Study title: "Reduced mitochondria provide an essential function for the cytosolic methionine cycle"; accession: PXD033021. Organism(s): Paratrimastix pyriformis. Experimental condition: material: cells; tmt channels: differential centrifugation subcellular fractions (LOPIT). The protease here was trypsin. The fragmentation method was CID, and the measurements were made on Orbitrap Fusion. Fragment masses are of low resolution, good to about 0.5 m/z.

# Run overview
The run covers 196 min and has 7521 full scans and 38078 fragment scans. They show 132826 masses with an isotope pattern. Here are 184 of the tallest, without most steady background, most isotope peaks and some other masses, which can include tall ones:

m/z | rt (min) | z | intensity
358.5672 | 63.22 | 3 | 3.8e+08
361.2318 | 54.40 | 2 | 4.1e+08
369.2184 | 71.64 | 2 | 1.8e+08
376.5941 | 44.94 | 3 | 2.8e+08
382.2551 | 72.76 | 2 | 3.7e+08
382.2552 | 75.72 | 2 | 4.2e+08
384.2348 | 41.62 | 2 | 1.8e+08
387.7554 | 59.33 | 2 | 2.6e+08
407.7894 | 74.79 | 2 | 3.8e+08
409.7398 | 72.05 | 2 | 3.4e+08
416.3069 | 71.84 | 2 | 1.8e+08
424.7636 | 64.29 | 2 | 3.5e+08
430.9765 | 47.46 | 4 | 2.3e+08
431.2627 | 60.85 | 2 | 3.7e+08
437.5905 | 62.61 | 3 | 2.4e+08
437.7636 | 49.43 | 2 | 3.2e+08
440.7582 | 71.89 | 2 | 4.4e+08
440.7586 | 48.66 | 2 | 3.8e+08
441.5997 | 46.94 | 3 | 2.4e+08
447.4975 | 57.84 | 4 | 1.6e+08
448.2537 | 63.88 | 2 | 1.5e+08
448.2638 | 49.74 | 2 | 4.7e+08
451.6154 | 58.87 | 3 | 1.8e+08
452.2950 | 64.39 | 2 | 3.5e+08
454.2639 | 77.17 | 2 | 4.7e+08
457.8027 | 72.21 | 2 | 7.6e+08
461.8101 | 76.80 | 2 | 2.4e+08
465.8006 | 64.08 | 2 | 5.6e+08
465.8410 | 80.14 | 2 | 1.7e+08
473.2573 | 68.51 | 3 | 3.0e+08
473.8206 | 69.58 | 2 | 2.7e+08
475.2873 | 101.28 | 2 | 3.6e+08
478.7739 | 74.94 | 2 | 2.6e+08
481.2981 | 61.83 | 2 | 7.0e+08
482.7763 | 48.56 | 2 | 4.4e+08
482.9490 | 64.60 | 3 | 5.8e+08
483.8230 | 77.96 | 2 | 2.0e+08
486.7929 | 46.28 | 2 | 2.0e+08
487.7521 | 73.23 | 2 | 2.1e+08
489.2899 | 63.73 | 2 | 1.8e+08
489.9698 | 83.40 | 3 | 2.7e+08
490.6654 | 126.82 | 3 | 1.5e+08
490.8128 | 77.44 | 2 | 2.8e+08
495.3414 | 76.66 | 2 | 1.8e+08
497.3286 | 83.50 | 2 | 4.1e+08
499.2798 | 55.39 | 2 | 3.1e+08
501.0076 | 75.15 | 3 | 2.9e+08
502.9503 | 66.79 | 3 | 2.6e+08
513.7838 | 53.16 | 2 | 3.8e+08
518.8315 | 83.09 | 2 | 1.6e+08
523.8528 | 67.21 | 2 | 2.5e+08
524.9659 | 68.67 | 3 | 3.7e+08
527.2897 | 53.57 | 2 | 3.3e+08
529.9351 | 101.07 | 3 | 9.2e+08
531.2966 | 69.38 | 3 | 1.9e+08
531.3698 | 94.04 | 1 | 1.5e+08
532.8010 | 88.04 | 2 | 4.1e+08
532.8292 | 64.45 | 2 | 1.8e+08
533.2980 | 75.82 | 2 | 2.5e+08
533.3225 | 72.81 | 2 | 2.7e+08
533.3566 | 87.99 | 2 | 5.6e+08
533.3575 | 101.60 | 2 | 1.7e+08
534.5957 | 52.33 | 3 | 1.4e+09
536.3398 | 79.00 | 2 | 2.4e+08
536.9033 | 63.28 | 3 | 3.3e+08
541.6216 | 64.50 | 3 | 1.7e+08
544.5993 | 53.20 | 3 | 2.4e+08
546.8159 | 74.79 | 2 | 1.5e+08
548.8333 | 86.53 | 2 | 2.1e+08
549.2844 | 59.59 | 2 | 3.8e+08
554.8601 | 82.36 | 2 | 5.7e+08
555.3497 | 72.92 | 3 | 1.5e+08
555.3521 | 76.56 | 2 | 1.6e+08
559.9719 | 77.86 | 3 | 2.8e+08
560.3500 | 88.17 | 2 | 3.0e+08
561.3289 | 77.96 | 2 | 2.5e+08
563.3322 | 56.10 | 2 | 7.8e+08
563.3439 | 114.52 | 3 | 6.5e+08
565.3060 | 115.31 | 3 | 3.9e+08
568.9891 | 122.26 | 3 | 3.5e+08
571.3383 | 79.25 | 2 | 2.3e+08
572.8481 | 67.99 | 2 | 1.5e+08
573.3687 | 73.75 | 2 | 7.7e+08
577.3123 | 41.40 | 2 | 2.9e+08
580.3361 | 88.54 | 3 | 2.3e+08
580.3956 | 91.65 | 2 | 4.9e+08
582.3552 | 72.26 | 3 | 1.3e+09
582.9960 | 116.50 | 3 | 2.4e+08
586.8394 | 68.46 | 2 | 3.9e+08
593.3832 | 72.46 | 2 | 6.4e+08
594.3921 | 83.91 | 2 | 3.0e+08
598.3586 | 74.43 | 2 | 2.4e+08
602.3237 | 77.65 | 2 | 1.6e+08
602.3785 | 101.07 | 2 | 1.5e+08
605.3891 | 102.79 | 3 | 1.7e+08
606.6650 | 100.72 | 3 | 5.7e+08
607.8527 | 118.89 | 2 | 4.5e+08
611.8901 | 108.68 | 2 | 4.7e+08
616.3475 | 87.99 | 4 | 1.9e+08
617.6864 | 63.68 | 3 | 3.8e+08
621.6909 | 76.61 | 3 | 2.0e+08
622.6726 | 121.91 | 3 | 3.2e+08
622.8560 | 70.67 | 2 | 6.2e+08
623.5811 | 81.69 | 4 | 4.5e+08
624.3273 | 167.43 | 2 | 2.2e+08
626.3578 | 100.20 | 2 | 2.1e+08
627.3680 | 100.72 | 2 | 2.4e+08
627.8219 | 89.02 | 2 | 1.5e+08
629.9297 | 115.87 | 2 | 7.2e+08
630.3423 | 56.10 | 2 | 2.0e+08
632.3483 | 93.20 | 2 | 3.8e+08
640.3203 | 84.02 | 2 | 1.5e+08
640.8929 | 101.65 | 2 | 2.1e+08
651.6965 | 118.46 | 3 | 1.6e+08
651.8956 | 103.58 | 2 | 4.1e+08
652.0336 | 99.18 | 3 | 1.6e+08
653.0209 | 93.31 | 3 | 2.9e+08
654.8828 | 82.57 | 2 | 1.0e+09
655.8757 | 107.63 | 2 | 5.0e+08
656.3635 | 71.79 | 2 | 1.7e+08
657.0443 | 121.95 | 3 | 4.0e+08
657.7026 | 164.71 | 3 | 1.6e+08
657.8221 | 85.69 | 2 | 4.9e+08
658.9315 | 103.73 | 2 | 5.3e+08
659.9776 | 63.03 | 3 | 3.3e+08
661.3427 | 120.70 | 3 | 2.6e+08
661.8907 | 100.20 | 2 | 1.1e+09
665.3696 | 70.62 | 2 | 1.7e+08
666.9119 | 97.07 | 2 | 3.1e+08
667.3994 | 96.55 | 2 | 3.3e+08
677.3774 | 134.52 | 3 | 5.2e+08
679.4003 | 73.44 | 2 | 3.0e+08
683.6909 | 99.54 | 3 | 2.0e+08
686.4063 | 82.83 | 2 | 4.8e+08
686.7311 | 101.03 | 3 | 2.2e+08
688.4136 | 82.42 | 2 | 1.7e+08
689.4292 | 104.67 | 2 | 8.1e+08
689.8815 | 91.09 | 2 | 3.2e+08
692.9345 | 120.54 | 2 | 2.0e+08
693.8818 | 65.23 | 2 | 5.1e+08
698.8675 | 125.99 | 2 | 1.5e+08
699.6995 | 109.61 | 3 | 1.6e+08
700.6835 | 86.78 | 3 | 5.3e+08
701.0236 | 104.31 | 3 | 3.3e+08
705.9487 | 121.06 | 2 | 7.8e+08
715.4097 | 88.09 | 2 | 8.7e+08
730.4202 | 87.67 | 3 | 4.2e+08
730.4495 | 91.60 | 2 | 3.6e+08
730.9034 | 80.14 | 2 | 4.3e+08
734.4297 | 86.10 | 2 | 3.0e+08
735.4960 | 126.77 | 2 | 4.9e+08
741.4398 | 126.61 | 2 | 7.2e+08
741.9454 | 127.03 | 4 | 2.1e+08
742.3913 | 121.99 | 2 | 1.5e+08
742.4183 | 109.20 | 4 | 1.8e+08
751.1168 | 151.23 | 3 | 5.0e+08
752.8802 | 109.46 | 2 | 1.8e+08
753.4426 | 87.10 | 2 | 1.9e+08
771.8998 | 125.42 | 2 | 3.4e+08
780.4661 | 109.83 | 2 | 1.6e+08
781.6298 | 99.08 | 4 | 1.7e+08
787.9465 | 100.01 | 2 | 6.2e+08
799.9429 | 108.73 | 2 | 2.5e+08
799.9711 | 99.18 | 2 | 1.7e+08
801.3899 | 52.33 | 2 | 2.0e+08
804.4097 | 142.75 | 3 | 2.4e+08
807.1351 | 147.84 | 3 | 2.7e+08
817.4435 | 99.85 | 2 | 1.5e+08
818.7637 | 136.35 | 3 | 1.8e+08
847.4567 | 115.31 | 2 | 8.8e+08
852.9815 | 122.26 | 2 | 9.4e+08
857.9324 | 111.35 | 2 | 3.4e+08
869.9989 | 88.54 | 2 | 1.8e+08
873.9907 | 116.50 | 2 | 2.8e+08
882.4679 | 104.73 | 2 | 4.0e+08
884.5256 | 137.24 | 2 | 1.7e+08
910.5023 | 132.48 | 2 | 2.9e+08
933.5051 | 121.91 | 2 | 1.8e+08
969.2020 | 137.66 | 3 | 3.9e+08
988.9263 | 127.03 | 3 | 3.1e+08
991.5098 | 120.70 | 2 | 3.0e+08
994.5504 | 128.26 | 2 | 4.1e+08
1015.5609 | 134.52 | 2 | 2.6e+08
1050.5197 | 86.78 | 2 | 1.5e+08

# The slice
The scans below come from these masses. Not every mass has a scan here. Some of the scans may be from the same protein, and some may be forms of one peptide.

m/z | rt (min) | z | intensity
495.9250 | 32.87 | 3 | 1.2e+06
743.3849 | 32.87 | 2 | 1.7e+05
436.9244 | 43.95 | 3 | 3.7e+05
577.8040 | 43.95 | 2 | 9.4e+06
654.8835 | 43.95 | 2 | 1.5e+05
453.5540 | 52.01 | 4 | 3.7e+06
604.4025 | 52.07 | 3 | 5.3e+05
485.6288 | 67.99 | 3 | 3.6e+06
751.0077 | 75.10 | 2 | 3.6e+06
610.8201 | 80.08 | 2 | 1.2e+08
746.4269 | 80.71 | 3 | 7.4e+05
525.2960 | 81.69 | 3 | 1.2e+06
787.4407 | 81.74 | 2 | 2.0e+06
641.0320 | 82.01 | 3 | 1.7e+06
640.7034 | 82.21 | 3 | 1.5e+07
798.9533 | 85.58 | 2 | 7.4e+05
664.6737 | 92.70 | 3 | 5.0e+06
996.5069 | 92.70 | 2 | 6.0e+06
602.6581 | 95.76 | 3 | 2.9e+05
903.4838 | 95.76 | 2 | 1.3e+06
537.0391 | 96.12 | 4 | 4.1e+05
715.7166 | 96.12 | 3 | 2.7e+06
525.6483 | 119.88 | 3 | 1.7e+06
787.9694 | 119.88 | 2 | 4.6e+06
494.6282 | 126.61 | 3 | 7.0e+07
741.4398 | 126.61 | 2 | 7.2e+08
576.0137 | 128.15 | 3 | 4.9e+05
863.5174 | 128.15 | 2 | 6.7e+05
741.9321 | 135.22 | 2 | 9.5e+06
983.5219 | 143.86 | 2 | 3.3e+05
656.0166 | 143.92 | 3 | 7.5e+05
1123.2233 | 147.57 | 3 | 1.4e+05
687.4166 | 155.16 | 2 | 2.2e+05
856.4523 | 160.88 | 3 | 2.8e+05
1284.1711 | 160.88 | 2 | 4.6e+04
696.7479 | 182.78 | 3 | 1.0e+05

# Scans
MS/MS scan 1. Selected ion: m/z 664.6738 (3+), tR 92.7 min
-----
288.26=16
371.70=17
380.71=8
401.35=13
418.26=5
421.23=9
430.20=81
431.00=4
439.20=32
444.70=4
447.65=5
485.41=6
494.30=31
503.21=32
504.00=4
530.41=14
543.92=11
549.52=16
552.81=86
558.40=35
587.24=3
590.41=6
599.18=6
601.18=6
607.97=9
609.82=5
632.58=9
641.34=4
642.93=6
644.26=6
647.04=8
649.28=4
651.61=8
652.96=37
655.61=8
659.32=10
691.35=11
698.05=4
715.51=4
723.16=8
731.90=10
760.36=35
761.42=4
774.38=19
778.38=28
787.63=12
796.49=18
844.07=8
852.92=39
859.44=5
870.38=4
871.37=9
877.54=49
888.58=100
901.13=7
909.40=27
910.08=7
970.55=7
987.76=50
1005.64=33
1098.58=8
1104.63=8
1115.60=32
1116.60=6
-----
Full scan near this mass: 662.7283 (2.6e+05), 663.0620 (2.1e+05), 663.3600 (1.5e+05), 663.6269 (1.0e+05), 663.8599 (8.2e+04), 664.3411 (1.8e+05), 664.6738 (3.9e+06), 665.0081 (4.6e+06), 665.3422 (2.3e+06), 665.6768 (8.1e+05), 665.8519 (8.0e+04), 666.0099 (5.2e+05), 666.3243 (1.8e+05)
Match: [TMT6plex]-STN[Deamidated]GTSVQVNDEEILR
Match probability: 0.95
Peak labels:
- y2, 288.26
- y3, 401.35
- b2, 418.26
- y8-H2O²⁺, 485.41
- y8²⁺, 494.30
- b8²⁺, 503.21
- y4, 530.41
- b9-H2O²⁺, 543.92
- y9-H2O²⁺, 549.52
- b9²⁺, 552.81
- y9²⁺, 558.40
- b4, 590.41
- y10²⁺, 607.97
- b10²⁺, 609.82
- y5-H2O, 641.34
- y11²⁺, 651.61
- y5, 659.32
- b5, 691.35
- b12-H2O²⁺, 723.16
- b12²⁺, 731.90
- b6-H2O, 760.36
- y6, 774.38
- b6, 778.38
- b13²⁺, 796.49
- b14-H2O²⁺, 844.07
- b14²⁺, 852.92
- b7-H2O, 859.44
- b7, 877.54
- y7, 888.58
- b15²⁺, 909.40
- y8-NH3, 970.55
- y8, 987.76
- b8, 1005.64
- y9-NH3, 1098.58
- b9, 1104.63
- y9, 1115.60
- y9 isotope, 1116.60

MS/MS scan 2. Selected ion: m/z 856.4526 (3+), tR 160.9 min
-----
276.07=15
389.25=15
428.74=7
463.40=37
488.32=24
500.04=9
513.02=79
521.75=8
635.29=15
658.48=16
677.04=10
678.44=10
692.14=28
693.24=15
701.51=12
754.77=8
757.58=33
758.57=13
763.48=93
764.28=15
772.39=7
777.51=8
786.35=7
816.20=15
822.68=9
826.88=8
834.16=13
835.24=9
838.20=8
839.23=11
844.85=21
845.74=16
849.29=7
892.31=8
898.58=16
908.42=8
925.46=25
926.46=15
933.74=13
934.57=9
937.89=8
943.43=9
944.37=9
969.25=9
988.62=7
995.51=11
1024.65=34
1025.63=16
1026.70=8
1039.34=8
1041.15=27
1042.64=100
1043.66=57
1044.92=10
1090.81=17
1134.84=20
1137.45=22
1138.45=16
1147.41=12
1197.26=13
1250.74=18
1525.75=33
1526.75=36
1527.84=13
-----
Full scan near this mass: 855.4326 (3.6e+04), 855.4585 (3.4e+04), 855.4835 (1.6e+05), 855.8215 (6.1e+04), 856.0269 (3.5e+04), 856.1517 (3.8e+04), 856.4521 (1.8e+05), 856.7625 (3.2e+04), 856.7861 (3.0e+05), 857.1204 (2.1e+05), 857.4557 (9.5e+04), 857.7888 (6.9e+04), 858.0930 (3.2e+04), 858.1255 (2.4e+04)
Match: [TMT6plex]-ILSDVVSVPC[Carbamidomethyl]SWSSEGFVLTR
Match probability: 0.99
Peak labels:
- y2, 276.07
- y3, 389.25
- b6²⁺, 428.74
- y4, 488.32
- b8²⁺, 521.75
- y5 or y11²⁺, 635.29
- b4, 658.48
- b5, 757.58
- b5 isotope, 758.57
- y13²⁺, 763.48
- y8, 908.42
- b7-H2O, 925.46
- b7-H2O isotope, 926.46
- b7, 943.43
- y9, 995.51
- b8-H2O, 1024.65
- b8-H2O isotope, 1025.63
- b8, 1042.64
- b8 isotope, 1043.66
- b20²⁺, 1197.26
- y13, 1525.75
- y13 isotope, 1526.75

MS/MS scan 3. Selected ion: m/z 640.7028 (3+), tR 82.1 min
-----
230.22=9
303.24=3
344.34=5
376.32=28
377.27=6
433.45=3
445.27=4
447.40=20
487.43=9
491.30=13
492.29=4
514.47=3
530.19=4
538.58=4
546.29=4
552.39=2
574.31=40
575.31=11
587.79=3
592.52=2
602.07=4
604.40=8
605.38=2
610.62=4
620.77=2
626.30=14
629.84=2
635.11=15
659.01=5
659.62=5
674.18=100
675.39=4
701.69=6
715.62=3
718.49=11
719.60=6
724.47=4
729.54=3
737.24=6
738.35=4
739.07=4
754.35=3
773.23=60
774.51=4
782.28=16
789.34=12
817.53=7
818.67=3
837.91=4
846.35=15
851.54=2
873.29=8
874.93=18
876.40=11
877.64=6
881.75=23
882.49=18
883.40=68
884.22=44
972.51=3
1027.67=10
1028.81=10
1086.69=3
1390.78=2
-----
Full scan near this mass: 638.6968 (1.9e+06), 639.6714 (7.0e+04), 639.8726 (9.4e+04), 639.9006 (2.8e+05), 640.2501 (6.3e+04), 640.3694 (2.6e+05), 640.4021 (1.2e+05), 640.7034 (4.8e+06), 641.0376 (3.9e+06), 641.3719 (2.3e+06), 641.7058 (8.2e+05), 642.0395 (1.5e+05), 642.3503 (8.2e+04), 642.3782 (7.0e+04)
Match: [TMT6plex]-NTEYRPIVNIDK[TMT6plex]
Match probability: 0.99
Peak labels:
- b1, 344.34
- y1, 376.32
- y1 isotope, 377.27
- b2, 445.27
- b5²⁺, 447.40
- y2, 491.30
- y2 isotope, 492.29
- y7²⁺, 514.47
- a3, 546.29
- b7²⁺, 552.39
- b3, 574.31
- b3 isotope, 575.31
- b8²⁺, 602.07
- y3, 604.40
- y3 isotope, 605.38
- prec-H2O³⁺, 635.11
- b9²⁺, 659.01
- y9²⁺, 674.18
- b10²⁺, 715.62
- y4, 718.49
- y4 isotope, 719.60
- y10-H2O²⁺, 729.54
- b11²⁺, 773.23
- y11²⁺, 789.34
- y5, 817.53
- y5 isotope, 818.67
- b5-NH3, 876.40
- b6-H2O, 972.51
- y7, 1027.67

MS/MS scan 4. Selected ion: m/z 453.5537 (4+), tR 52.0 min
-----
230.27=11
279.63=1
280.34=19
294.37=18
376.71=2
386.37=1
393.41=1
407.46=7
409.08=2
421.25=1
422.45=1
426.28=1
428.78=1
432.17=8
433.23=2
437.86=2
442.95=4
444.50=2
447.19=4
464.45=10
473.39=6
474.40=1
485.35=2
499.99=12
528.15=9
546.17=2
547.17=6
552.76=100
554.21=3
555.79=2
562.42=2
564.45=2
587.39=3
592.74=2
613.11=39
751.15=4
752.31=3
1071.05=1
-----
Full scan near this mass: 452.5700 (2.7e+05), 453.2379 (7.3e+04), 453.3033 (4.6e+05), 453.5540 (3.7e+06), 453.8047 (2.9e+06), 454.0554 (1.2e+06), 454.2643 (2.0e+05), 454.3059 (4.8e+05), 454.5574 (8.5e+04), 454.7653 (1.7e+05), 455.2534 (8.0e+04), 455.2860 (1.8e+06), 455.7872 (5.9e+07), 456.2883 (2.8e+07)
Match: [TMT6plex]-K[TMT6plex]PEAPK[TMT6plex]PK[TMT6plex]
Match probability: 0.99
Peak labels:
- b1²⁺, 294.37
- b3²⁺, 407.46
- y7³⁺, 409.08
- b4²⁺, 442.95
- b6³⁺, 447.19
- y4²⁺, 464.45
- y2, 473.39
- y2 isotope, 474.40
- y5²⁺, 499.99
- b1, 587.39
- y7²⁺, 613.11

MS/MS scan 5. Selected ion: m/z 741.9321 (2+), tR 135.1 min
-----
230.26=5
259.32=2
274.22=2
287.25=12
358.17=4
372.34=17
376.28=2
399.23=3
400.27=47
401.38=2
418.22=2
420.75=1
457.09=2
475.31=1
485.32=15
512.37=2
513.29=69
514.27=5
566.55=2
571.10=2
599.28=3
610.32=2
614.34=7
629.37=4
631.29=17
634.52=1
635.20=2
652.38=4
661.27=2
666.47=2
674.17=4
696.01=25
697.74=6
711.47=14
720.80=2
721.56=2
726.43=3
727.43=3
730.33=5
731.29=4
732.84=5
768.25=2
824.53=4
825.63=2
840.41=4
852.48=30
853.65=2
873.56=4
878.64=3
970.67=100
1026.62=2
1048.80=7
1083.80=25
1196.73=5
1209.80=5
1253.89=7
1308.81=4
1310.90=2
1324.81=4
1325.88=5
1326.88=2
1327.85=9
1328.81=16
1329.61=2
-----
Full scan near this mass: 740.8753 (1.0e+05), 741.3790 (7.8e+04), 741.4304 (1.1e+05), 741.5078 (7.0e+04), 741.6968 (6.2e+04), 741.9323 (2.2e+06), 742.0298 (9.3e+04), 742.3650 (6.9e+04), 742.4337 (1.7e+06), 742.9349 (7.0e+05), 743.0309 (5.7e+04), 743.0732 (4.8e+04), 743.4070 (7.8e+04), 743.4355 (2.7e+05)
Match: none found

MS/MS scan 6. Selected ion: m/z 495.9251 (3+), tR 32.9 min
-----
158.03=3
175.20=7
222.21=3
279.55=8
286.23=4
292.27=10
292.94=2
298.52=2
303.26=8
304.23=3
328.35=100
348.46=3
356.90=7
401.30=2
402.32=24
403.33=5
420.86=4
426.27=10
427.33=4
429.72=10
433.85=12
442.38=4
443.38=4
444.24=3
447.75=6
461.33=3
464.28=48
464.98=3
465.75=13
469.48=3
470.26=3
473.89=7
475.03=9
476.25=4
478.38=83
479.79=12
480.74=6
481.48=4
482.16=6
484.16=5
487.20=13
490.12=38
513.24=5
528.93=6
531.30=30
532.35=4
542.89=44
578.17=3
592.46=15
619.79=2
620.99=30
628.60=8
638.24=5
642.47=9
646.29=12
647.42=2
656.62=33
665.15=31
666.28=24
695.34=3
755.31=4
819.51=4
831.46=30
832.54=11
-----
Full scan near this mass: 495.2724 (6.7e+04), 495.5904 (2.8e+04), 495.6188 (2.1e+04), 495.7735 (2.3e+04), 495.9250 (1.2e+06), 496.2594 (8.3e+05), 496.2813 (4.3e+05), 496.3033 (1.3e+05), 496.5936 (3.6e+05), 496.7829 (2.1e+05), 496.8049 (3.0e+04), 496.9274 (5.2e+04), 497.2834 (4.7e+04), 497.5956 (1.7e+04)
Match: [TMT6plex]-GRPDGQDEVGAR
Match probability: 0.99
Peak labels:
- y1, 175.20
- y3, 303.26
- b4²⁺, 328.35
- y4, 402.32
- y4 isotope, 403.33
- b6²⁺, 420.86
- b2-NH3, 426.27
- b2-NH3 isotope, 427.33
- y9²⁺, 473.89
- b7²⁺, 478.38
- prec-H2O³⁺, 490.12
- y5, 531.30
- y5 isotope, 532.35
- b8²⁺, 542.89
- b9²⁺, 592.46
- b10²⁺, 620.99
- y6, 646.29
- y6 isotope, 647.42
- b11²⁺, 656.62
- y8, 831.46
- y8 isotope, 832.54

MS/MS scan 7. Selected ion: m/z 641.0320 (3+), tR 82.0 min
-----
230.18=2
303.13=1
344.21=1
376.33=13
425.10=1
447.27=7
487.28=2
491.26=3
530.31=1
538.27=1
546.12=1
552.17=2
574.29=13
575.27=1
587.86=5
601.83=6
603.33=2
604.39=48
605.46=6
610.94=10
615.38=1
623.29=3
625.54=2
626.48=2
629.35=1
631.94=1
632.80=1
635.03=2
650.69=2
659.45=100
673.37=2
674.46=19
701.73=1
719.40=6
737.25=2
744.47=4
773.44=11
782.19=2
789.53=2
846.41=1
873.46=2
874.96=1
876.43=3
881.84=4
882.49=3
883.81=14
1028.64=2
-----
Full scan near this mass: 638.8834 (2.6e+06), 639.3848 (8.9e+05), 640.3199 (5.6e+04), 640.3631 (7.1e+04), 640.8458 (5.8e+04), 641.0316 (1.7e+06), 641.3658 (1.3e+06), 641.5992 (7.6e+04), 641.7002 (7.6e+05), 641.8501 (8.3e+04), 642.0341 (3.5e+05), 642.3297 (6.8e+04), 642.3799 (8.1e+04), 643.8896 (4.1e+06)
Compared with scan 3, the neutral mass is about 0.99 Da heavier. Shared peaks include that scan's b8²⁺, b9²⁺, b11²⁺, y1, y2, y3, y9²⁺ and y11²⁺.
Match: [TMT6plex]-NTEYRPIVN[Deamidated]IDK[TMT6plex]
Match probability: 0.99
Peak labels:
- y1, 376.33
- b5²⁺, 447.27
- y2, 491.26
- b3, 574.29
- b3 isotope, 575.27
- b8²⁺, 601.83
- y3, 604.39
- y3 isotope, 605.46
- prec-H2O³⁺, 635.03
- b9²⁺, 659.45
- y9²⁺, 674.46
- y4, 719.40
- b11²⁺, 773.44
- y11²⁺, 789.53
- b5-NH3, 876.43
- y7, 1028.64

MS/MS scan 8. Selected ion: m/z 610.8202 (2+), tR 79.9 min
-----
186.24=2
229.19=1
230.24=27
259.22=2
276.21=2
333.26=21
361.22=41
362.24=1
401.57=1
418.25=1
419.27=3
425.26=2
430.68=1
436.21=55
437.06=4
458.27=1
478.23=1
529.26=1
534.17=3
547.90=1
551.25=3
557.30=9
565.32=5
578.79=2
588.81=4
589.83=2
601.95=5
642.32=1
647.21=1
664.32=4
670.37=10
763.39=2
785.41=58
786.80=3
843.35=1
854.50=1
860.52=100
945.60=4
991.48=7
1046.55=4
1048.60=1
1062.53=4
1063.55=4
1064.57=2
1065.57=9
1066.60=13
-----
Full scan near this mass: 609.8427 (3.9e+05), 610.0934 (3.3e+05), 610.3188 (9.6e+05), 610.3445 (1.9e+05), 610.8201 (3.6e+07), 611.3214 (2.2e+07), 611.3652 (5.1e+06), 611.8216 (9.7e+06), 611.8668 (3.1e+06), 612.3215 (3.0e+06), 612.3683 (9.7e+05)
Match: [TMT6plex]-MPVIDC[Carbamidomethyl]TR
Match probability: 0.99
Peak labels:
- y2, 276.21
- a1, 333.26
- b1, 361.22
- b1 isotope, 362.24
- y3-NH3, 419.27
- y3, 436.21
- y3 isotope, 437.06
- b2, 458.27
- y4-NH3, 534.17
- y4, 551.25
- b3, 557.30
- prec-H2O²⁺, 601.95
- y5, 664.32
- b4, 670.37
- b5, 785.41
- y7, 860.52
- b6, 945.60
- b7, 1046.55

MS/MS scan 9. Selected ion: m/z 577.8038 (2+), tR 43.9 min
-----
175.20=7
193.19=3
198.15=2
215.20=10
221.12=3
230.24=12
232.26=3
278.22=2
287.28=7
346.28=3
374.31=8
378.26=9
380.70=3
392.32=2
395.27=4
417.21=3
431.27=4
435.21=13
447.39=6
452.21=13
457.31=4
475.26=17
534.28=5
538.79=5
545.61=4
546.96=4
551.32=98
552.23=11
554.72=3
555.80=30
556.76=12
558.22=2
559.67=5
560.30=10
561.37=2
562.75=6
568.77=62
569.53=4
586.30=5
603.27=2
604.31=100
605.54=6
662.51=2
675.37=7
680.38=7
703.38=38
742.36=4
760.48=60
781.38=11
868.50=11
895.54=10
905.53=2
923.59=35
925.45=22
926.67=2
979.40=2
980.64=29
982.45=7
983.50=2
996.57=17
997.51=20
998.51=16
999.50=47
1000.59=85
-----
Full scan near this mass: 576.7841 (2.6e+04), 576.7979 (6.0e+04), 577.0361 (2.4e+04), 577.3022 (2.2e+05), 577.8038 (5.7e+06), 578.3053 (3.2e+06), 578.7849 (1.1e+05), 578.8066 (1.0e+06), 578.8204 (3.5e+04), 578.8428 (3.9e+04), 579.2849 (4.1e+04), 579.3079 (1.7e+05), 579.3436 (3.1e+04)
Match: [TMT6plex]-GSTQ[Deamidated]VGYGR
Match probability: 0.99
Peak labels:
- y1, 175.20
- y2-NH3, 215.20
- y2, 232.26
- b1, 287.28
- a2, 346.28
- b2, 374.31
- y3-NH3, 378.26
- y3, 395.27
- y4-NH3 or y8²⁺, 435.21
- a3, 447.39
- y4, 452.21
- b3-H2O, 457.31
- b3, 475.26
- y5-NH3, 534.28
- y5, 551.32
- y5 isotope, 552.23
- prec-H2O²⁺, 568.77
- b4-H2O, 586.30
- b4, 604.31
- a5, 675.37
- y6, 680.38
- b5, 703.38
- b6-H2O, 742.36
- b6, 760.48
- y7, 781.38
- y8, 868.50
- b7-H2O, 905.53
- b7, 923.59
- b8, 980.64

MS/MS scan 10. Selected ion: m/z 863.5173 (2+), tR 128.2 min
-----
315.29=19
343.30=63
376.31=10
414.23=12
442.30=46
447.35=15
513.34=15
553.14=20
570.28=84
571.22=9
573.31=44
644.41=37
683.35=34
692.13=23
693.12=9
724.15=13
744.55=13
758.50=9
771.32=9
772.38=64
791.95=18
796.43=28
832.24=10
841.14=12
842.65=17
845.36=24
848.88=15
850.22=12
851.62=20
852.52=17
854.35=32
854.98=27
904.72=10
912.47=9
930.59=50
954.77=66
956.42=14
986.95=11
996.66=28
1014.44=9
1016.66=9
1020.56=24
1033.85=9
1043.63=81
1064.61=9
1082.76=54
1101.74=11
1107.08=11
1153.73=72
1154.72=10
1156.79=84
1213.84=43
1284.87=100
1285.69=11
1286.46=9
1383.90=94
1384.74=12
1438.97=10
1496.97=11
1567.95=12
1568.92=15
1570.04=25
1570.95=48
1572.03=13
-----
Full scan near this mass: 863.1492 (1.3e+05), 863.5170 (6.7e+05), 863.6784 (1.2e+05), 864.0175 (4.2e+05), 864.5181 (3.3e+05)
Match: [TMT6plex]-LVMAQSALLGPGALR
Match probability: 0.99
Peak labels:
- a1, 315.29
- b1, 343.30
- a2, 414.23
- b2, 442.30
- y5, 513.34
- y6, 570.28
- y6 isotope, 571.22
- b3, 573.31
- b4, 644.41
- y7, 683.35
- a5, 744.55
- b5, 772.38
- y8, 796.43
- b6-NH3, 842.65
- prec-H2O²⁺, 854.35
- b7-H2O, 912.47
- b7, 930.59
- y10, 954.77
- b8, 1043.63
- y11-H2O, 1064.61
- y11, 1082.76
- y12, 1153.73
- y12 isotope, 1154.72
- b9, 1156.79
- b10, 1213.84
- y13, 1284.87
- y13 isotope, 1285.69
- y14, 1383.90
- y14 isotope, 1384.74
- b13, 1438.97

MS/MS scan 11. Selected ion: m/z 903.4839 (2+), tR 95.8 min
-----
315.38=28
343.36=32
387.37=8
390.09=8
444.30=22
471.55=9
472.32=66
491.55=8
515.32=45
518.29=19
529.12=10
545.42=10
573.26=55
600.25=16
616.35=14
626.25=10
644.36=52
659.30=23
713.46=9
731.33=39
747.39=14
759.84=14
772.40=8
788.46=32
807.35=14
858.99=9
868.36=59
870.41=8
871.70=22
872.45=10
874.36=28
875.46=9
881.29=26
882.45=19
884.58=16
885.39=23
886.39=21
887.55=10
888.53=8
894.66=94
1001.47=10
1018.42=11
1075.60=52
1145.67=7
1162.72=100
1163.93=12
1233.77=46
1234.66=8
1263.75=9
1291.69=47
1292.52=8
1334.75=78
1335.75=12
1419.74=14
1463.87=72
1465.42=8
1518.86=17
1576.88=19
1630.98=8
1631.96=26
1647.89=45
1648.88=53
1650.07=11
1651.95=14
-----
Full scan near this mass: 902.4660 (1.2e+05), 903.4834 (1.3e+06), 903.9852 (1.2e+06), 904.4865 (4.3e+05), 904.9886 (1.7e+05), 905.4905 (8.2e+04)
Match: [TMT6plex]-LETASGNPYEQVIR
Match probability: 0.99
Peak labels:
- a1, 315.38
- b1, 343.36
- y3, 387.37
- a2, 444.30
- b2, 472.32
- y4, 515.32
- a3, 545.42
- b3, 573.26
- a4, 616.35
- b4-H2O or y5-H2O, 626.25
- y5 or b4, 644.36
- b5-H2O, 713.46
- b5, 731.33
- b6, 788.46
- y6, 807.35
- b7-H2O, 884.58
- b7-NH3, 885.39
- prec-H2O²⁺, 894.66
- y8-NH3, 1001.47
- y8, 1018.42
- y9, 1075.60
- y10, 1162.72
- y11, 1233.77
- y11 isotope, 1234.66
- b10, 1291.69
- b10 isotope, 1292.52
- y12, 1334.75
- y12 isotope, 1335.75
- b11, 1419.74
- y13, 1463.87
- b12, 1518.86
- b13, 1631.96

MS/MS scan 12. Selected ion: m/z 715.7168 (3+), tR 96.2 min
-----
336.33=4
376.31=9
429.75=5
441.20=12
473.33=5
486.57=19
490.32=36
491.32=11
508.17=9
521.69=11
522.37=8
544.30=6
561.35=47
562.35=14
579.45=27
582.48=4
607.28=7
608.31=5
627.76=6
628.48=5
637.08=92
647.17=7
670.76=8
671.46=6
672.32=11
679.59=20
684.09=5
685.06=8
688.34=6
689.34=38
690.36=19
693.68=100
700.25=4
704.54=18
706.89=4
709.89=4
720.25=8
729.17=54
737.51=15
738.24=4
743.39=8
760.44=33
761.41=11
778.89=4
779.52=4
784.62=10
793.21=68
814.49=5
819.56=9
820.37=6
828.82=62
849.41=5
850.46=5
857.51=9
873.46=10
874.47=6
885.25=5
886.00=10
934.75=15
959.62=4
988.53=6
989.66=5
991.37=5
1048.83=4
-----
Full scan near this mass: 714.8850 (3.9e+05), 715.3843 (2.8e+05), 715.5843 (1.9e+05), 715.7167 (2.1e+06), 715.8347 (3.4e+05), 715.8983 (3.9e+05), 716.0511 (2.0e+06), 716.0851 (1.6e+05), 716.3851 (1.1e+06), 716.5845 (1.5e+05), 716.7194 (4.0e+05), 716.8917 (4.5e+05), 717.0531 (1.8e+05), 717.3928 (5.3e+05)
Match: [TMT6plex]-YDVLHNADDLAQANK[TMT6plex]
Match probability: 0.99
Peak labels:
- y1, 376.31
- y2-NH3, 473.33
- y2, 490.32
- y2 isotope, 491.32
- b2, 508.17
- b7²⁺, 521.69
- y3, 561.35
- y3 isotope, 562.35
- b3, 607.28
- b9²⁺, 637.08
- y4-H2O, 671.46
- y4-NH3, 672.32
- y4, 689.34
- y4 isotope, 690.36
- b10²⁺, 693.68
- y11-H2O²⁺, 704.54
- b11²⁺, 729.17
- y5-NH3, 743.39
- y5, 760.44
- y5 isotope, 761.41
- b12²⁺, 793.21
- y13²⁺ or b13-H2O²⁺, 819.56
- b13²⁺, 828.82
- b5, 857.51
- y6, 873.46
- y6 isotope, 874.47
- y7, 988.53

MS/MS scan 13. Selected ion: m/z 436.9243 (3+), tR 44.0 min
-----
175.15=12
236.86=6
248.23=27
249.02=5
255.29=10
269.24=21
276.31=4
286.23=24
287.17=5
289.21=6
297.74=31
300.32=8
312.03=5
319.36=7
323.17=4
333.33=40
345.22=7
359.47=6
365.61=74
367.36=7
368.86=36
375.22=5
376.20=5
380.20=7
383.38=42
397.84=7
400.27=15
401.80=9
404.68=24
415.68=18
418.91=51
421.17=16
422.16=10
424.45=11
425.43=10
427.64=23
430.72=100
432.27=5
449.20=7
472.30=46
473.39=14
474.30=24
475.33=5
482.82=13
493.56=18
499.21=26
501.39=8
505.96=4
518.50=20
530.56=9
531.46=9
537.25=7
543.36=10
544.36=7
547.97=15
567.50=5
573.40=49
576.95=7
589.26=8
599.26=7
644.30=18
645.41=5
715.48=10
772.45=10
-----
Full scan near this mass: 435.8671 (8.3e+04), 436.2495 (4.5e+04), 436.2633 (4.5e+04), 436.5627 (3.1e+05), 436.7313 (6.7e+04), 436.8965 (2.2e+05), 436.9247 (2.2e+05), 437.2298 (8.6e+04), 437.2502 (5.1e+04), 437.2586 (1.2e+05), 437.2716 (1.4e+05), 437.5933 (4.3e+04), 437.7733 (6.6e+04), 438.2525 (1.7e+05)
Match: [TMT6plex]-VAHGAAVEAVR
Match probability: 0.98
Peak labels:
- y1, 175.15
- b3²⁺, 269.24
- b4²⁺, 297.74
- b5²⁺, 333.33
- y3, 345.22
- b6²⁺, 368.86
- b2, 400.27
- y4, 474.30
- y4 isotope, 475.33
- b8²⁺, 482.82
- b9²⁺, 518.50
- b3, 537.25
- y5, 573.40
- y6, 644.30
- y6 isotope, 645.41
- y7, 715.48
- y8, 772.45

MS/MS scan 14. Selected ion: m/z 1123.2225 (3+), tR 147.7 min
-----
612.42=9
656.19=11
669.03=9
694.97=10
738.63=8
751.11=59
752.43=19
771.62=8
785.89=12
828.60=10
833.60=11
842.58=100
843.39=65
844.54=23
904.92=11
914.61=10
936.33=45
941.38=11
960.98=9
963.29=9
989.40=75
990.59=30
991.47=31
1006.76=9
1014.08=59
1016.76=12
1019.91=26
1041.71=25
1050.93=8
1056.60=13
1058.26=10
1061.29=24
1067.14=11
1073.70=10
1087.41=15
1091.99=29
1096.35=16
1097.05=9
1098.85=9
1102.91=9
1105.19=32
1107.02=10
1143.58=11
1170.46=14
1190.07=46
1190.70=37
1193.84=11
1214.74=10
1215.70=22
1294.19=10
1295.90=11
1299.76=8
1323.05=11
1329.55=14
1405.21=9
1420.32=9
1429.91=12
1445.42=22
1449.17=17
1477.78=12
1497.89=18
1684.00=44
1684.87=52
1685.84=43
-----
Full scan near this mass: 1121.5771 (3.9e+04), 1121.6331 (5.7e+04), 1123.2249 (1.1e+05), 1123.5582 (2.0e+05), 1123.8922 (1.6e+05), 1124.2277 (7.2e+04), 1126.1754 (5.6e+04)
Match: [TMT6plex]-DQVQAAFPGADPAWPSPPIDDGSFQAQLGR
Match probability: 0.90
Peak labels:
- y14²⁺, 751.11
- b5, 771.62
- b6, 842.58
- b6 isotope, 843.39
- y17²⁺, 936.33
- b7, 989.40
- b7 isotope, 990.59
- b9, 1143.58
- y23²⁺, 1190.07
- y11, 1193.84
- b10, 1214.74
- b13, 1497.89
- b14, 1684.00
- y16, 1684.87
- y16 isotope, 1685.84

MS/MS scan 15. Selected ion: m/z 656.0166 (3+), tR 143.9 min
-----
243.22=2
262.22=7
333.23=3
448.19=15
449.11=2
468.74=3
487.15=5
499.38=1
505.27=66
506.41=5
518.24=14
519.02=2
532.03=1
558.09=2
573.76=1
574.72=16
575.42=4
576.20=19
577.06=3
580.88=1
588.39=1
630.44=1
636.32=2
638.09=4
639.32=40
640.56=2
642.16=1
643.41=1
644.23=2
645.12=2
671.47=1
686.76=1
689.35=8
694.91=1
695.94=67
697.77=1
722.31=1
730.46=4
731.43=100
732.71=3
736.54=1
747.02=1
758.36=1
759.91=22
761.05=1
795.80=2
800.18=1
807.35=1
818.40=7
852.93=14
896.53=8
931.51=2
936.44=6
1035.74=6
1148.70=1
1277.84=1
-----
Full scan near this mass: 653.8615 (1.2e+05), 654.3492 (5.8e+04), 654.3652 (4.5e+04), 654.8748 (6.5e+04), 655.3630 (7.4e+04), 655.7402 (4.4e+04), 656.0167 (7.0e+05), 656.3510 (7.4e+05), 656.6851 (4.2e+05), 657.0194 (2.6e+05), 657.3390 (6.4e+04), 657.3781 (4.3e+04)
Match: [TMT6plex]-SGIFPQ[Deamidated]AVSC[Carbamidomethyl]SRLASR
Match probability: 0.85
Peak labels:
- y2, 262.22
- y3, 333.23
- y8²⁺, 468.74
- y9²⁺, 518.24
- b10²⁺, 639.32
- y6, 689.35
- b5, 731.43
- b14²⁺, 852.93
- b15²⁺, 896.53
- y8, 936.44

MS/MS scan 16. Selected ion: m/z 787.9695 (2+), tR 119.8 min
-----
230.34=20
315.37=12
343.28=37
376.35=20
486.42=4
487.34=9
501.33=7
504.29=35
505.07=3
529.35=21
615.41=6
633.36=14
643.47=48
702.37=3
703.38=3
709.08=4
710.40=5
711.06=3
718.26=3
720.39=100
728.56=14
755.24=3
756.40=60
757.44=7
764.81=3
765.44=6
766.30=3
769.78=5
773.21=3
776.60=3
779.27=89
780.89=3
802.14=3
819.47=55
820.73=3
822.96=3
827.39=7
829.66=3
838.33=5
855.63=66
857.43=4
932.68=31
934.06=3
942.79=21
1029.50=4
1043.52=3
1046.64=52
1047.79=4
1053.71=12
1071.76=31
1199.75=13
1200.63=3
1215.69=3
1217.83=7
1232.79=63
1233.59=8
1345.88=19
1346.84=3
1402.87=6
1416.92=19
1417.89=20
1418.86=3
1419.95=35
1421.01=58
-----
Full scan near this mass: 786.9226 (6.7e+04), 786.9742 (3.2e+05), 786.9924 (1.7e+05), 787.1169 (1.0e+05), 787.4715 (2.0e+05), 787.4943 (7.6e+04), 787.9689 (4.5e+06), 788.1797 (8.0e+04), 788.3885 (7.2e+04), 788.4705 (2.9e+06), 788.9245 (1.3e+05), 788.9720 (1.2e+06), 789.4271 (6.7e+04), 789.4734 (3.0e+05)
Match: [TMT6plex]-LWNLVSEQK[TMT6plex]
Match probability: 0.99
Peak labels:
- a1, 315.37
- b1, 343.28
- y1, 376.35
- y2-H2O, 486.42
- y2-NH3, 487.34
- a2, 501.33
- y2, 504.29
- b2, 529.35
- y3, 633.36
- b3, 643.47
- y4-H2O, 702.37
- y4, 720.39
- a4, 728.56
- b4, 756.40
- b4 isotope, 757.44
- prec-H2O²⁺, 779.27
- y5, 819.47
- b5, 855.63
- y6, 932.68
- b6, 942.79
- y7-NH3, 1029.50
- y7, 1046.64
- y7 isotope, 1047.79
- b7-H2O, 1053.71
- b7, 1071.76
- b8, 1199.75
- b8 isotope, 1200.63
- y8-NH3, 1215.69
- y8, 1232.79
- y8 isotope, 1233.59

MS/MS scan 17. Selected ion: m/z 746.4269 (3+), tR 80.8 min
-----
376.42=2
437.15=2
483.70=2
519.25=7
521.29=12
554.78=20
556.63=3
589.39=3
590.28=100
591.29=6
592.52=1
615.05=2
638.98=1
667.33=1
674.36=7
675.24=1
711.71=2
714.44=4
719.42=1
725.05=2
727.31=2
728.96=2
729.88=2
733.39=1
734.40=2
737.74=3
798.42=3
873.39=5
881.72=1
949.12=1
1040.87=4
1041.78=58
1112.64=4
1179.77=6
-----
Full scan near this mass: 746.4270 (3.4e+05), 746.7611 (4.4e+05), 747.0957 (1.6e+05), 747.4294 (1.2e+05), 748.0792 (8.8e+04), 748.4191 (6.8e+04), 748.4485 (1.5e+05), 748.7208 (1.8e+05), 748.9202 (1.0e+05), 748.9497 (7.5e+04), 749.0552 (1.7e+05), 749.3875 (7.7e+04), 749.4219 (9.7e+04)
Match: unassigned

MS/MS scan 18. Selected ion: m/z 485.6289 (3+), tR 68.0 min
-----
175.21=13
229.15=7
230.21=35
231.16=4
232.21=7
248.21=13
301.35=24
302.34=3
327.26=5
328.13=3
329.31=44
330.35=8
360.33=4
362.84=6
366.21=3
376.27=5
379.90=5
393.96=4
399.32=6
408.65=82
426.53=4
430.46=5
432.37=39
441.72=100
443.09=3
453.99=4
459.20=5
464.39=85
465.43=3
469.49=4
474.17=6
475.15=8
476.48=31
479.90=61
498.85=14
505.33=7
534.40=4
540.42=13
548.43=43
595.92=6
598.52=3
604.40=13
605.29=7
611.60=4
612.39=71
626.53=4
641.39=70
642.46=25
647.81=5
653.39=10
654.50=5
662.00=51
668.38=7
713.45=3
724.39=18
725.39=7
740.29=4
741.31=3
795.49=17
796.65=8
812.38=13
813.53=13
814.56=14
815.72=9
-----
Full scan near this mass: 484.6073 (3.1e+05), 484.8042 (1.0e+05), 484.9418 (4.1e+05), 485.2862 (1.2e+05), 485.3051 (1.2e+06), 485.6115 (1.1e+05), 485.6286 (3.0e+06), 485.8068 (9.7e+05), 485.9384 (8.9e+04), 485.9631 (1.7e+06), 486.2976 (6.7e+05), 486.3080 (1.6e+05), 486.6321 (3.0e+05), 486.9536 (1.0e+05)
Match: no confident match

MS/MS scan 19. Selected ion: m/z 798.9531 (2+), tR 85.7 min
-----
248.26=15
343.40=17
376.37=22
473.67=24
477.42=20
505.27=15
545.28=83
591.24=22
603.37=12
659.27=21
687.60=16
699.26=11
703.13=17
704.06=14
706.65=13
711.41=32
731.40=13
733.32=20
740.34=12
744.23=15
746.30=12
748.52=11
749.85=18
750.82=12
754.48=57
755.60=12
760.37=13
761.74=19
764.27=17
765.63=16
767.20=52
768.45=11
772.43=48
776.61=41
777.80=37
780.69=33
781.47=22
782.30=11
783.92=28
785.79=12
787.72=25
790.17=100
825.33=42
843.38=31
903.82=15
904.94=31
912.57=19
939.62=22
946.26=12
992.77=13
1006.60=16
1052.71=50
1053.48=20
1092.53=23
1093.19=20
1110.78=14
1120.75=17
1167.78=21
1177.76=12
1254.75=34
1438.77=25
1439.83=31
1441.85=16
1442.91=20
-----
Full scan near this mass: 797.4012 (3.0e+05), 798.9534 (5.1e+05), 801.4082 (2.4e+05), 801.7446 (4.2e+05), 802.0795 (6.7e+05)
Match: [TMT6plex]-LSDNIAYNTK[TMT6plex]
Match probability: 0.99
Peak labels:
- b1, 343.40
- y1, 376.37
- y2, 477.42
- b3, 545.28
- y3, 591.24
- b4, 659.27
- y4, 754.48
- y4 isotope, 755.60
- b5, 772.43
- prec-H2O²⁺, 790.17
- y5, 825.33
- b6, 843.38
- b7, 1006.60
- y7, 1052.71
- b8, 1120.75
- y8, 1167.78
- y9, 1254.75

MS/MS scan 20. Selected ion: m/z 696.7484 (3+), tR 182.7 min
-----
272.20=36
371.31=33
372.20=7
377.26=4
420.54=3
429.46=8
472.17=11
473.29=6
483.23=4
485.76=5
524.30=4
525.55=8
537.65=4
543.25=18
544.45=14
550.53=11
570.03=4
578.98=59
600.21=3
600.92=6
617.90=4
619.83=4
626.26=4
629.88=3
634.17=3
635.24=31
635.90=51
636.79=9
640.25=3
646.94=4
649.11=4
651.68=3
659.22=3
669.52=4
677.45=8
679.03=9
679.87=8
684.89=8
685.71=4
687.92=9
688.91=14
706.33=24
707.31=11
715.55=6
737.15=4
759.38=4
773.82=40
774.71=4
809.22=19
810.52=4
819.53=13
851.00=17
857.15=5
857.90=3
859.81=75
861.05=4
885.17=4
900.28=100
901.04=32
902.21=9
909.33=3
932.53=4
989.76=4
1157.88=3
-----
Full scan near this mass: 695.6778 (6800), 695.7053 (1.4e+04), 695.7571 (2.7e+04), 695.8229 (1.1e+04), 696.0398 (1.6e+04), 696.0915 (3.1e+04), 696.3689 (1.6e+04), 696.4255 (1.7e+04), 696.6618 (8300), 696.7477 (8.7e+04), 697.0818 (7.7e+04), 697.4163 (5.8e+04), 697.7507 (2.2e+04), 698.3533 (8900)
Match: [TMT6plex]-LVASVSALEGLLYATVPR
Match probability: 0.99
Peak labels:
- y2, 272.20
- y3, 371.31
- y3 isotope, 372.20
- y4, 472.17
- y5, 543.25
- b9²⁺, 550.53
- b10²⁺, 578.98
- b11²⁺, 635.24
- y6, 706.33
- y6 isotope, 707.31
- b13²⁺, 773.82
- b14²⁺, 809.22
- y7, 819.53
- b15²⁺, 859.81
- b16-H2O²⁺, 900.28
- y8, 932.53
- y9, 989.76

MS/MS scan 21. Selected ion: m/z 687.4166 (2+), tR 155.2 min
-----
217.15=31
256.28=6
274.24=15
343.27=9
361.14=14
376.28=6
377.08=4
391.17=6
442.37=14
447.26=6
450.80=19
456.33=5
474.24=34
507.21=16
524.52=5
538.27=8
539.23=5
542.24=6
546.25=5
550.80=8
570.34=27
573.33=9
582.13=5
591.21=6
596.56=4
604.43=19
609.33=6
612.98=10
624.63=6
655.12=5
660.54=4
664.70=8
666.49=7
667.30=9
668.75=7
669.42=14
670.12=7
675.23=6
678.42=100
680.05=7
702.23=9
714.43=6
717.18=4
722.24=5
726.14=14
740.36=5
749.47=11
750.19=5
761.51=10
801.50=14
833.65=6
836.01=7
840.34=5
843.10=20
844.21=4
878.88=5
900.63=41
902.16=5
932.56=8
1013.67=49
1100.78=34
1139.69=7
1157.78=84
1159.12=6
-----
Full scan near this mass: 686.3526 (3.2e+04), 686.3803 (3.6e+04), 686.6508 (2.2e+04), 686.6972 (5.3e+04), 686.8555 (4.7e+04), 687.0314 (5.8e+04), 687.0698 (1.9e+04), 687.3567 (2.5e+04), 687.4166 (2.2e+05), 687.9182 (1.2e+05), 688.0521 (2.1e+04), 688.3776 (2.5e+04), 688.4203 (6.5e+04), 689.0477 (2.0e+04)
Match: [TMT6plex]-LVPYVVLSGPT
Match probability: 0.99
Peak labels:
- y2, 217.15
- y3, 274.24
- b1, 343.27
- y4, 361.14
- b2, 442.37
- y5-H2O, 456.33
- y5, 474.24
- y6, 573.33
- prec-H2O²⁺, 678.42
- b5, 801.50
- b6, 900.63
- y9, 932.56
- b7, 1013.67
- b8, 1100.78
- b9-H2O, 1139.69
- b9, 1157.78

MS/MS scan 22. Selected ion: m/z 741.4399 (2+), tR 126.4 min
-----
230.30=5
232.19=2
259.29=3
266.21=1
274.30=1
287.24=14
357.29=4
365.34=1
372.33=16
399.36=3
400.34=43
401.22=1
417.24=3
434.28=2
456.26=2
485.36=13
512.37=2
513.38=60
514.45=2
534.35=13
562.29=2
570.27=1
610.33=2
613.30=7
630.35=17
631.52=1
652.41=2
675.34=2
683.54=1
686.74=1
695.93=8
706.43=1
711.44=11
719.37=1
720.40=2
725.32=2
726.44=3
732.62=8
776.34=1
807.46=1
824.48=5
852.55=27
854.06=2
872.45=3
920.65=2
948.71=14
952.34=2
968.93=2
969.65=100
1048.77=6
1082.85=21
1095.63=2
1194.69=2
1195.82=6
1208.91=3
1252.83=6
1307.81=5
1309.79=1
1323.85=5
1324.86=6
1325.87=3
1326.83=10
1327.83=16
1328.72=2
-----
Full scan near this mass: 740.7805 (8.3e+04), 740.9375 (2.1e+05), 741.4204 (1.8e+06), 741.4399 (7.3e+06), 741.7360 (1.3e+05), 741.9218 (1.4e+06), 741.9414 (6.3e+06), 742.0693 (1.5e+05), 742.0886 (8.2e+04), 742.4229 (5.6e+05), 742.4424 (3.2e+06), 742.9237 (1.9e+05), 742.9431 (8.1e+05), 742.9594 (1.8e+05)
Match: [TMT6plex]-GLLPEIPVC[Carbamidomethyl]VR
Match probability: 0.99
Peak labels:
- a1, 259.29
- b1, 287.24
- a2, 372.33
- b2, 400.34
- b2 isotope, 401.22
- y3-NH3, 417.24
- y3, 434.28
- a3 or y8²⁺, 485.36
- b3, 513.38
- b3 isotope, 514.45
- y5-NH3, 613.30
- y5, 630.35
- y5 isotope, 631.52
- a5, 711.44
- y6-NH3, 726.44
- prec-H2O²⁺, 732.62
- b6, 852.55
- y7, 872.45
- y8, 969.65
- b8, 1048.77
- y9, 1082.85
- y10, 1195.82
- b10, 1307.81

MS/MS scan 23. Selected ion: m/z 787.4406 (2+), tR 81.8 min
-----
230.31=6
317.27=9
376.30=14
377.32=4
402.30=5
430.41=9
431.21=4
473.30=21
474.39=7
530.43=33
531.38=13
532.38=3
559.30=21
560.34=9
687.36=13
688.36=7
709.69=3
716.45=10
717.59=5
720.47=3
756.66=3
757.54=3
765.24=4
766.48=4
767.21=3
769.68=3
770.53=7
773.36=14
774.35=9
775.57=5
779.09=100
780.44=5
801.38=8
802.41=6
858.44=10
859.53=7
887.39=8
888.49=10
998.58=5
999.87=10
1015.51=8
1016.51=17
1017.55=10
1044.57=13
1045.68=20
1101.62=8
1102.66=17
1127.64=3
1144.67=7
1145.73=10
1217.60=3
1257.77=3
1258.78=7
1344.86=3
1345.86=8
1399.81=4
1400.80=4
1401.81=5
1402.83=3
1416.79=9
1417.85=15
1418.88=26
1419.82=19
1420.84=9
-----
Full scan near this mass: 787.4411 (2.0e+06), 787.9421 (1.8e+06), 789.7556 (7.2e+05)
Match: [TMT6plex]-SIEQNGWGPK[TMT6plex]
Match probability: 0.99
Peak labels:
- b1, 317.27
- y1, 376.30
- y1 isotope, 377.32
- a2, 402.30
- b2, 430.41
- y2, 473.30
- y2 isotope, 474.39
- y3, 530.43
- b3, 559.30
- b3 isotope, 560.34
- b4, 687.36
- b4 isotope, 688.36
- y4, 716.45
- y4 isotope, 717.59
- y5, 773.36
- y5 isotope, 774.35
- b5, 801.38
- b6, 858.44
- b6 isotope, 859.53
- y6, 887.39
- y7-NH3, 998.58
- y7, 1015.51
- a7, 1016.51
- b7, 1044.57
- b8, 1101.62
- y8-NH3, 1127.64
- y8, 1144.67
- y9, 1257.77

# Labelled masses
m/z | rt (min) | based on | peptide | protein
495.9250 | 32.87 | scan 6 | [TMT6plex]-GRPDGQDEVGAR | F-box domain-containing protein (A0ABQ8U9N6)
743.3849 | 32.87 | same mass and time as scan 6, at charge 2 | [TMT6plex]-GRPDGQDEVGAR | F-box domain-containing protein (A0ABQ8U9N6)
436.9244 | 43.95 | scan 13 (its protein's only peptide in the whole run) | [TMT6plex]-VAHGAAVEAVR | Zinc finger protein 36 family 3 protein (A0ABQ8UD03) (rests on one peptide)
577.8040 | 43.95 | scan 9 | [TMT6plex]-GSTQ[Deamidated]VGYGR | Large ribosomal subunit protein uL15 (A0ABQ8UV06)
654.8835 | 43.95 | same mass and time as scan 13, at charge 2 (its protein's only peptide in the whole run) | [TMT6plex]-VAHGAAVEAVR | Zinc finger protein 36 family 3 protein (A0ABQ8UD03) (rests on one peptide)
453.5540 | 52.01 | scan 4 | [TMT6plex]-K[TMT6plex]PEAPK[TMT6plex]PK[TMT6plex] | Large ribosomal subunit protein uL15 (A0ABQ8UV06)
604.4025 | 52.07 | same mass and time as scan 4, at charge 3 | [TMT6plex]-K[TMT6plex]PEAPK[TMT6plex]PK[TMT6plex] | Large ribosomal subunit protein uL15 (A0ABQ8UV06)
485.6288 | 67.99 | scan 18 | unknown | -
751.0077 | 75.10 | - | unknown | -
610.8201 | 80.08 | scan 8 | [TMT6plex]-MPVIDC[Carbamidomethyl]TR | Large ribosomal subunit protein uL15 (A0ABQ8UV06)
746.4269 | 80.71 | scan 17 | unknown | -
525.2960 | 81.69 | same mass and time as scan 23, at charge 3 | [TMT6plex]-SIEQNGWGPK[TMT6plex] | Threonine synthase (A0ABQ8UNS8)
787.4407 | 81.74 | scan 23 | [TMT6plex]-SIEQNGWGPK[TMT6plex] | Threonine synthase (A0ABQ8UNS8)
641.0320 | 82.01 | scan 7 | [TMT6plex]-NTEYRPIVN[Deamidated]IDK[TMT6plex] | Large ribosomal subunit protein uL15 (A0ABQ8UV06)
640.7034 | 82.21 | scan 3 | [TMT6plex]-NTEYRPIVNIDK[TMT6plex] | Large ribosomal subunit protein uL15 (A0ABQ8UV06)
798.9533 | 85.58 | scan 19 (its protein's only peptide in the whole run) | [TMT6plex]-LSDNIAYNTK[TMT6plex] | Cation channel sperm-associated protein 2 (A0ABQ8UVN4) (rests on one peptide)
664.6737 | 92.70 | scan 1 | [TMT6plex]-STN[Deamidated]GTSVQVNDEEILR | Threonine synthase (A0ABQ8UNS8)
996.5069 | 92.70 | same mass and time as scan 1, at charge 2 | [TMT6plex]-STN[Deamidated]GTSVQVNDEEILR | Threonine synthase (A0ABQ8UNS8)
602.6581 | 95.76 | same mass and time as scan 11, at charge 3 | [TMT6plex]-LETASGNPYEQVIR | E3 ubiquitin-protein ligase RGLG5 (A0ABQ8UHZ7)
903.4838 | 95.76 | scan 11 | [TMT6plex]-LETASGNPYEQVIR | E3 ubiquitin-protein ligase RGLG5 (A0ABQ8UHZ7)
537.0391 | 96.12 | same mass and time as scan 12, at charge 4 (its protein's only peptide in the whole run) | [TMT6plex]-YDVLHNADDLAQANK[TMT6plex] | Uncharacterized protein (A0ABQ8UMB5) (rests on one peptide)
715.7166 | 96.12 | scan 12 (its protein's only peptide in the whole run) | [TMT6plex]-YDVLHNADDLAQANK[TMT6plex] | Uncharacterized protein (A0ABQ8UMB5) (rests on one peptide)
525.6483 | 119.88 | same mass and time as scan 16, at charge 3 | [TMT6plex]-LWNLVSEQK[TMT6plex] | Large ribosomal subunit protein uL15 (A0ABQ8UV06)
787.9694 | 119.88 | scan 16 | [TMT6plex]-LWNLVSEQK[TMT6plex] | Large ribosomal subunit protein uL15 (A0ABQ8UV06)
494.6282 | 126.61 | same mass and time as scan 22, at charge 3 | [TMT6plex]-GLLPEIPVC[Carbamidomethyl]VR | Large ribosomal subunit protein uL15 (A0ABQ8UV06)
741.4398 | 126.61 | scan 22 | [TMT6plex]-GLLPEIPVC[Carbamidomethyl]VR | Large ribosomal subunit protein uL15 (A0ABQ8UV06)
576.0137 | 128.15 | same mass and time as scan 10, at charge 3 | [TMT6plex]-LVMAQSALLGPGALR | F-box domain-containing protein (A0ABQ8U9N6)
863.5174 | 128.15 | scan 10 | [TMT6plex]-LVMAQSALLGPGALR | F-box domain-containing protein (A0ABQ8U9N6)
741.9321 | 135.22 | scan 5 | unknown | -
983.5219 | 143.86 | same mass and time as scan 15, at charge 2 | [TMT6plex]-SGIFPQ[Deamidated]AVSC[Carbamidomethyl]SRLASR | Uncharacterized protein (A0ABQ8UE79)
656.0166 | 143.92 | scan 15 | [TMT6plex]-SGIFPQ[Deamidated]AVSC[Carbamidomethyl]SRLASR | Uncharacterized protein (A0ABQ8UE79)
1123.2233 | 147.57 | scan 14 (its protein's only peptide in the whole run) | [TMT6plex]-DQVQAAFPGADPAWPSPPIDDGSFQAQLGR | Dynein light intermediate chain 2 (A0ABQ8UQ80) (rests on one peptide)
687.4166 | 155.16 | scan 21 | [TMT6plex]-LVPYVVLSGPT | E3 ubiquitin-protein ligase RGLG5 (A0ABQ8UHZ7)
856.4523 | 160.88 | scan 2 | [TMT6plex]-ILSDVVSVPC[Carbamidomethyl]SWSSEGFVLTR | Uncharacterized protein (A0ABQ8UE79)
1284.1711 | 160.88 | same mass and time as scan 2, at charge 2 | [TMT6plex]-ILSDVVSVPC[Carbamidomethyl]SWSSEGFVLTR | Uncharacterized protein (A0ABQ8UE79)
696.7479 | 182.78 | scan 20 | [TMT6plex]-LVASVSALEGLLYATVPR | Uncharacterized protein (A0ABQ8UE79)

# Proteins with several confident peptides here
- Scans 1 and 23: 2 peptides of Threonine synthase (PAPYR_2661, A0ABQ8UNS8). These scans cover residues 43-52 and 334-349 of its 444 residues.
- Scans 2, 15 and 20: 3 peptides of Uncharacterized protein (PAPYR_8934, A0ABQ8UE79). These scans cover residues 143-179 and 462-479 of its 776 residues.
- Scans 3, 4, 7, 8, 9, 16 and 22: 6 peptides of Large ribosomal subunit protein uL15 (PAPYR_1399, A0ABQ8UV06). These scans cover residues 169-177, 222-242, 251-258, 268-278 and 303-310 of its 315 residues.
- Scans 6 and 10: 2 peptides of F-box domain-containing protein (PAPYR_8922, A0ABQ8U9N6). These scans cover residues 861-872 and 1223-1237 of its 1281 residues.
- Scans 11 and 21: 2 peptides of E3 ubiquitin-protein ligase RGLG5 (PAPYR_5391, A0ABQ8UHZ7). These scans cover residues 69-82 and 135-145 of its 303 residues.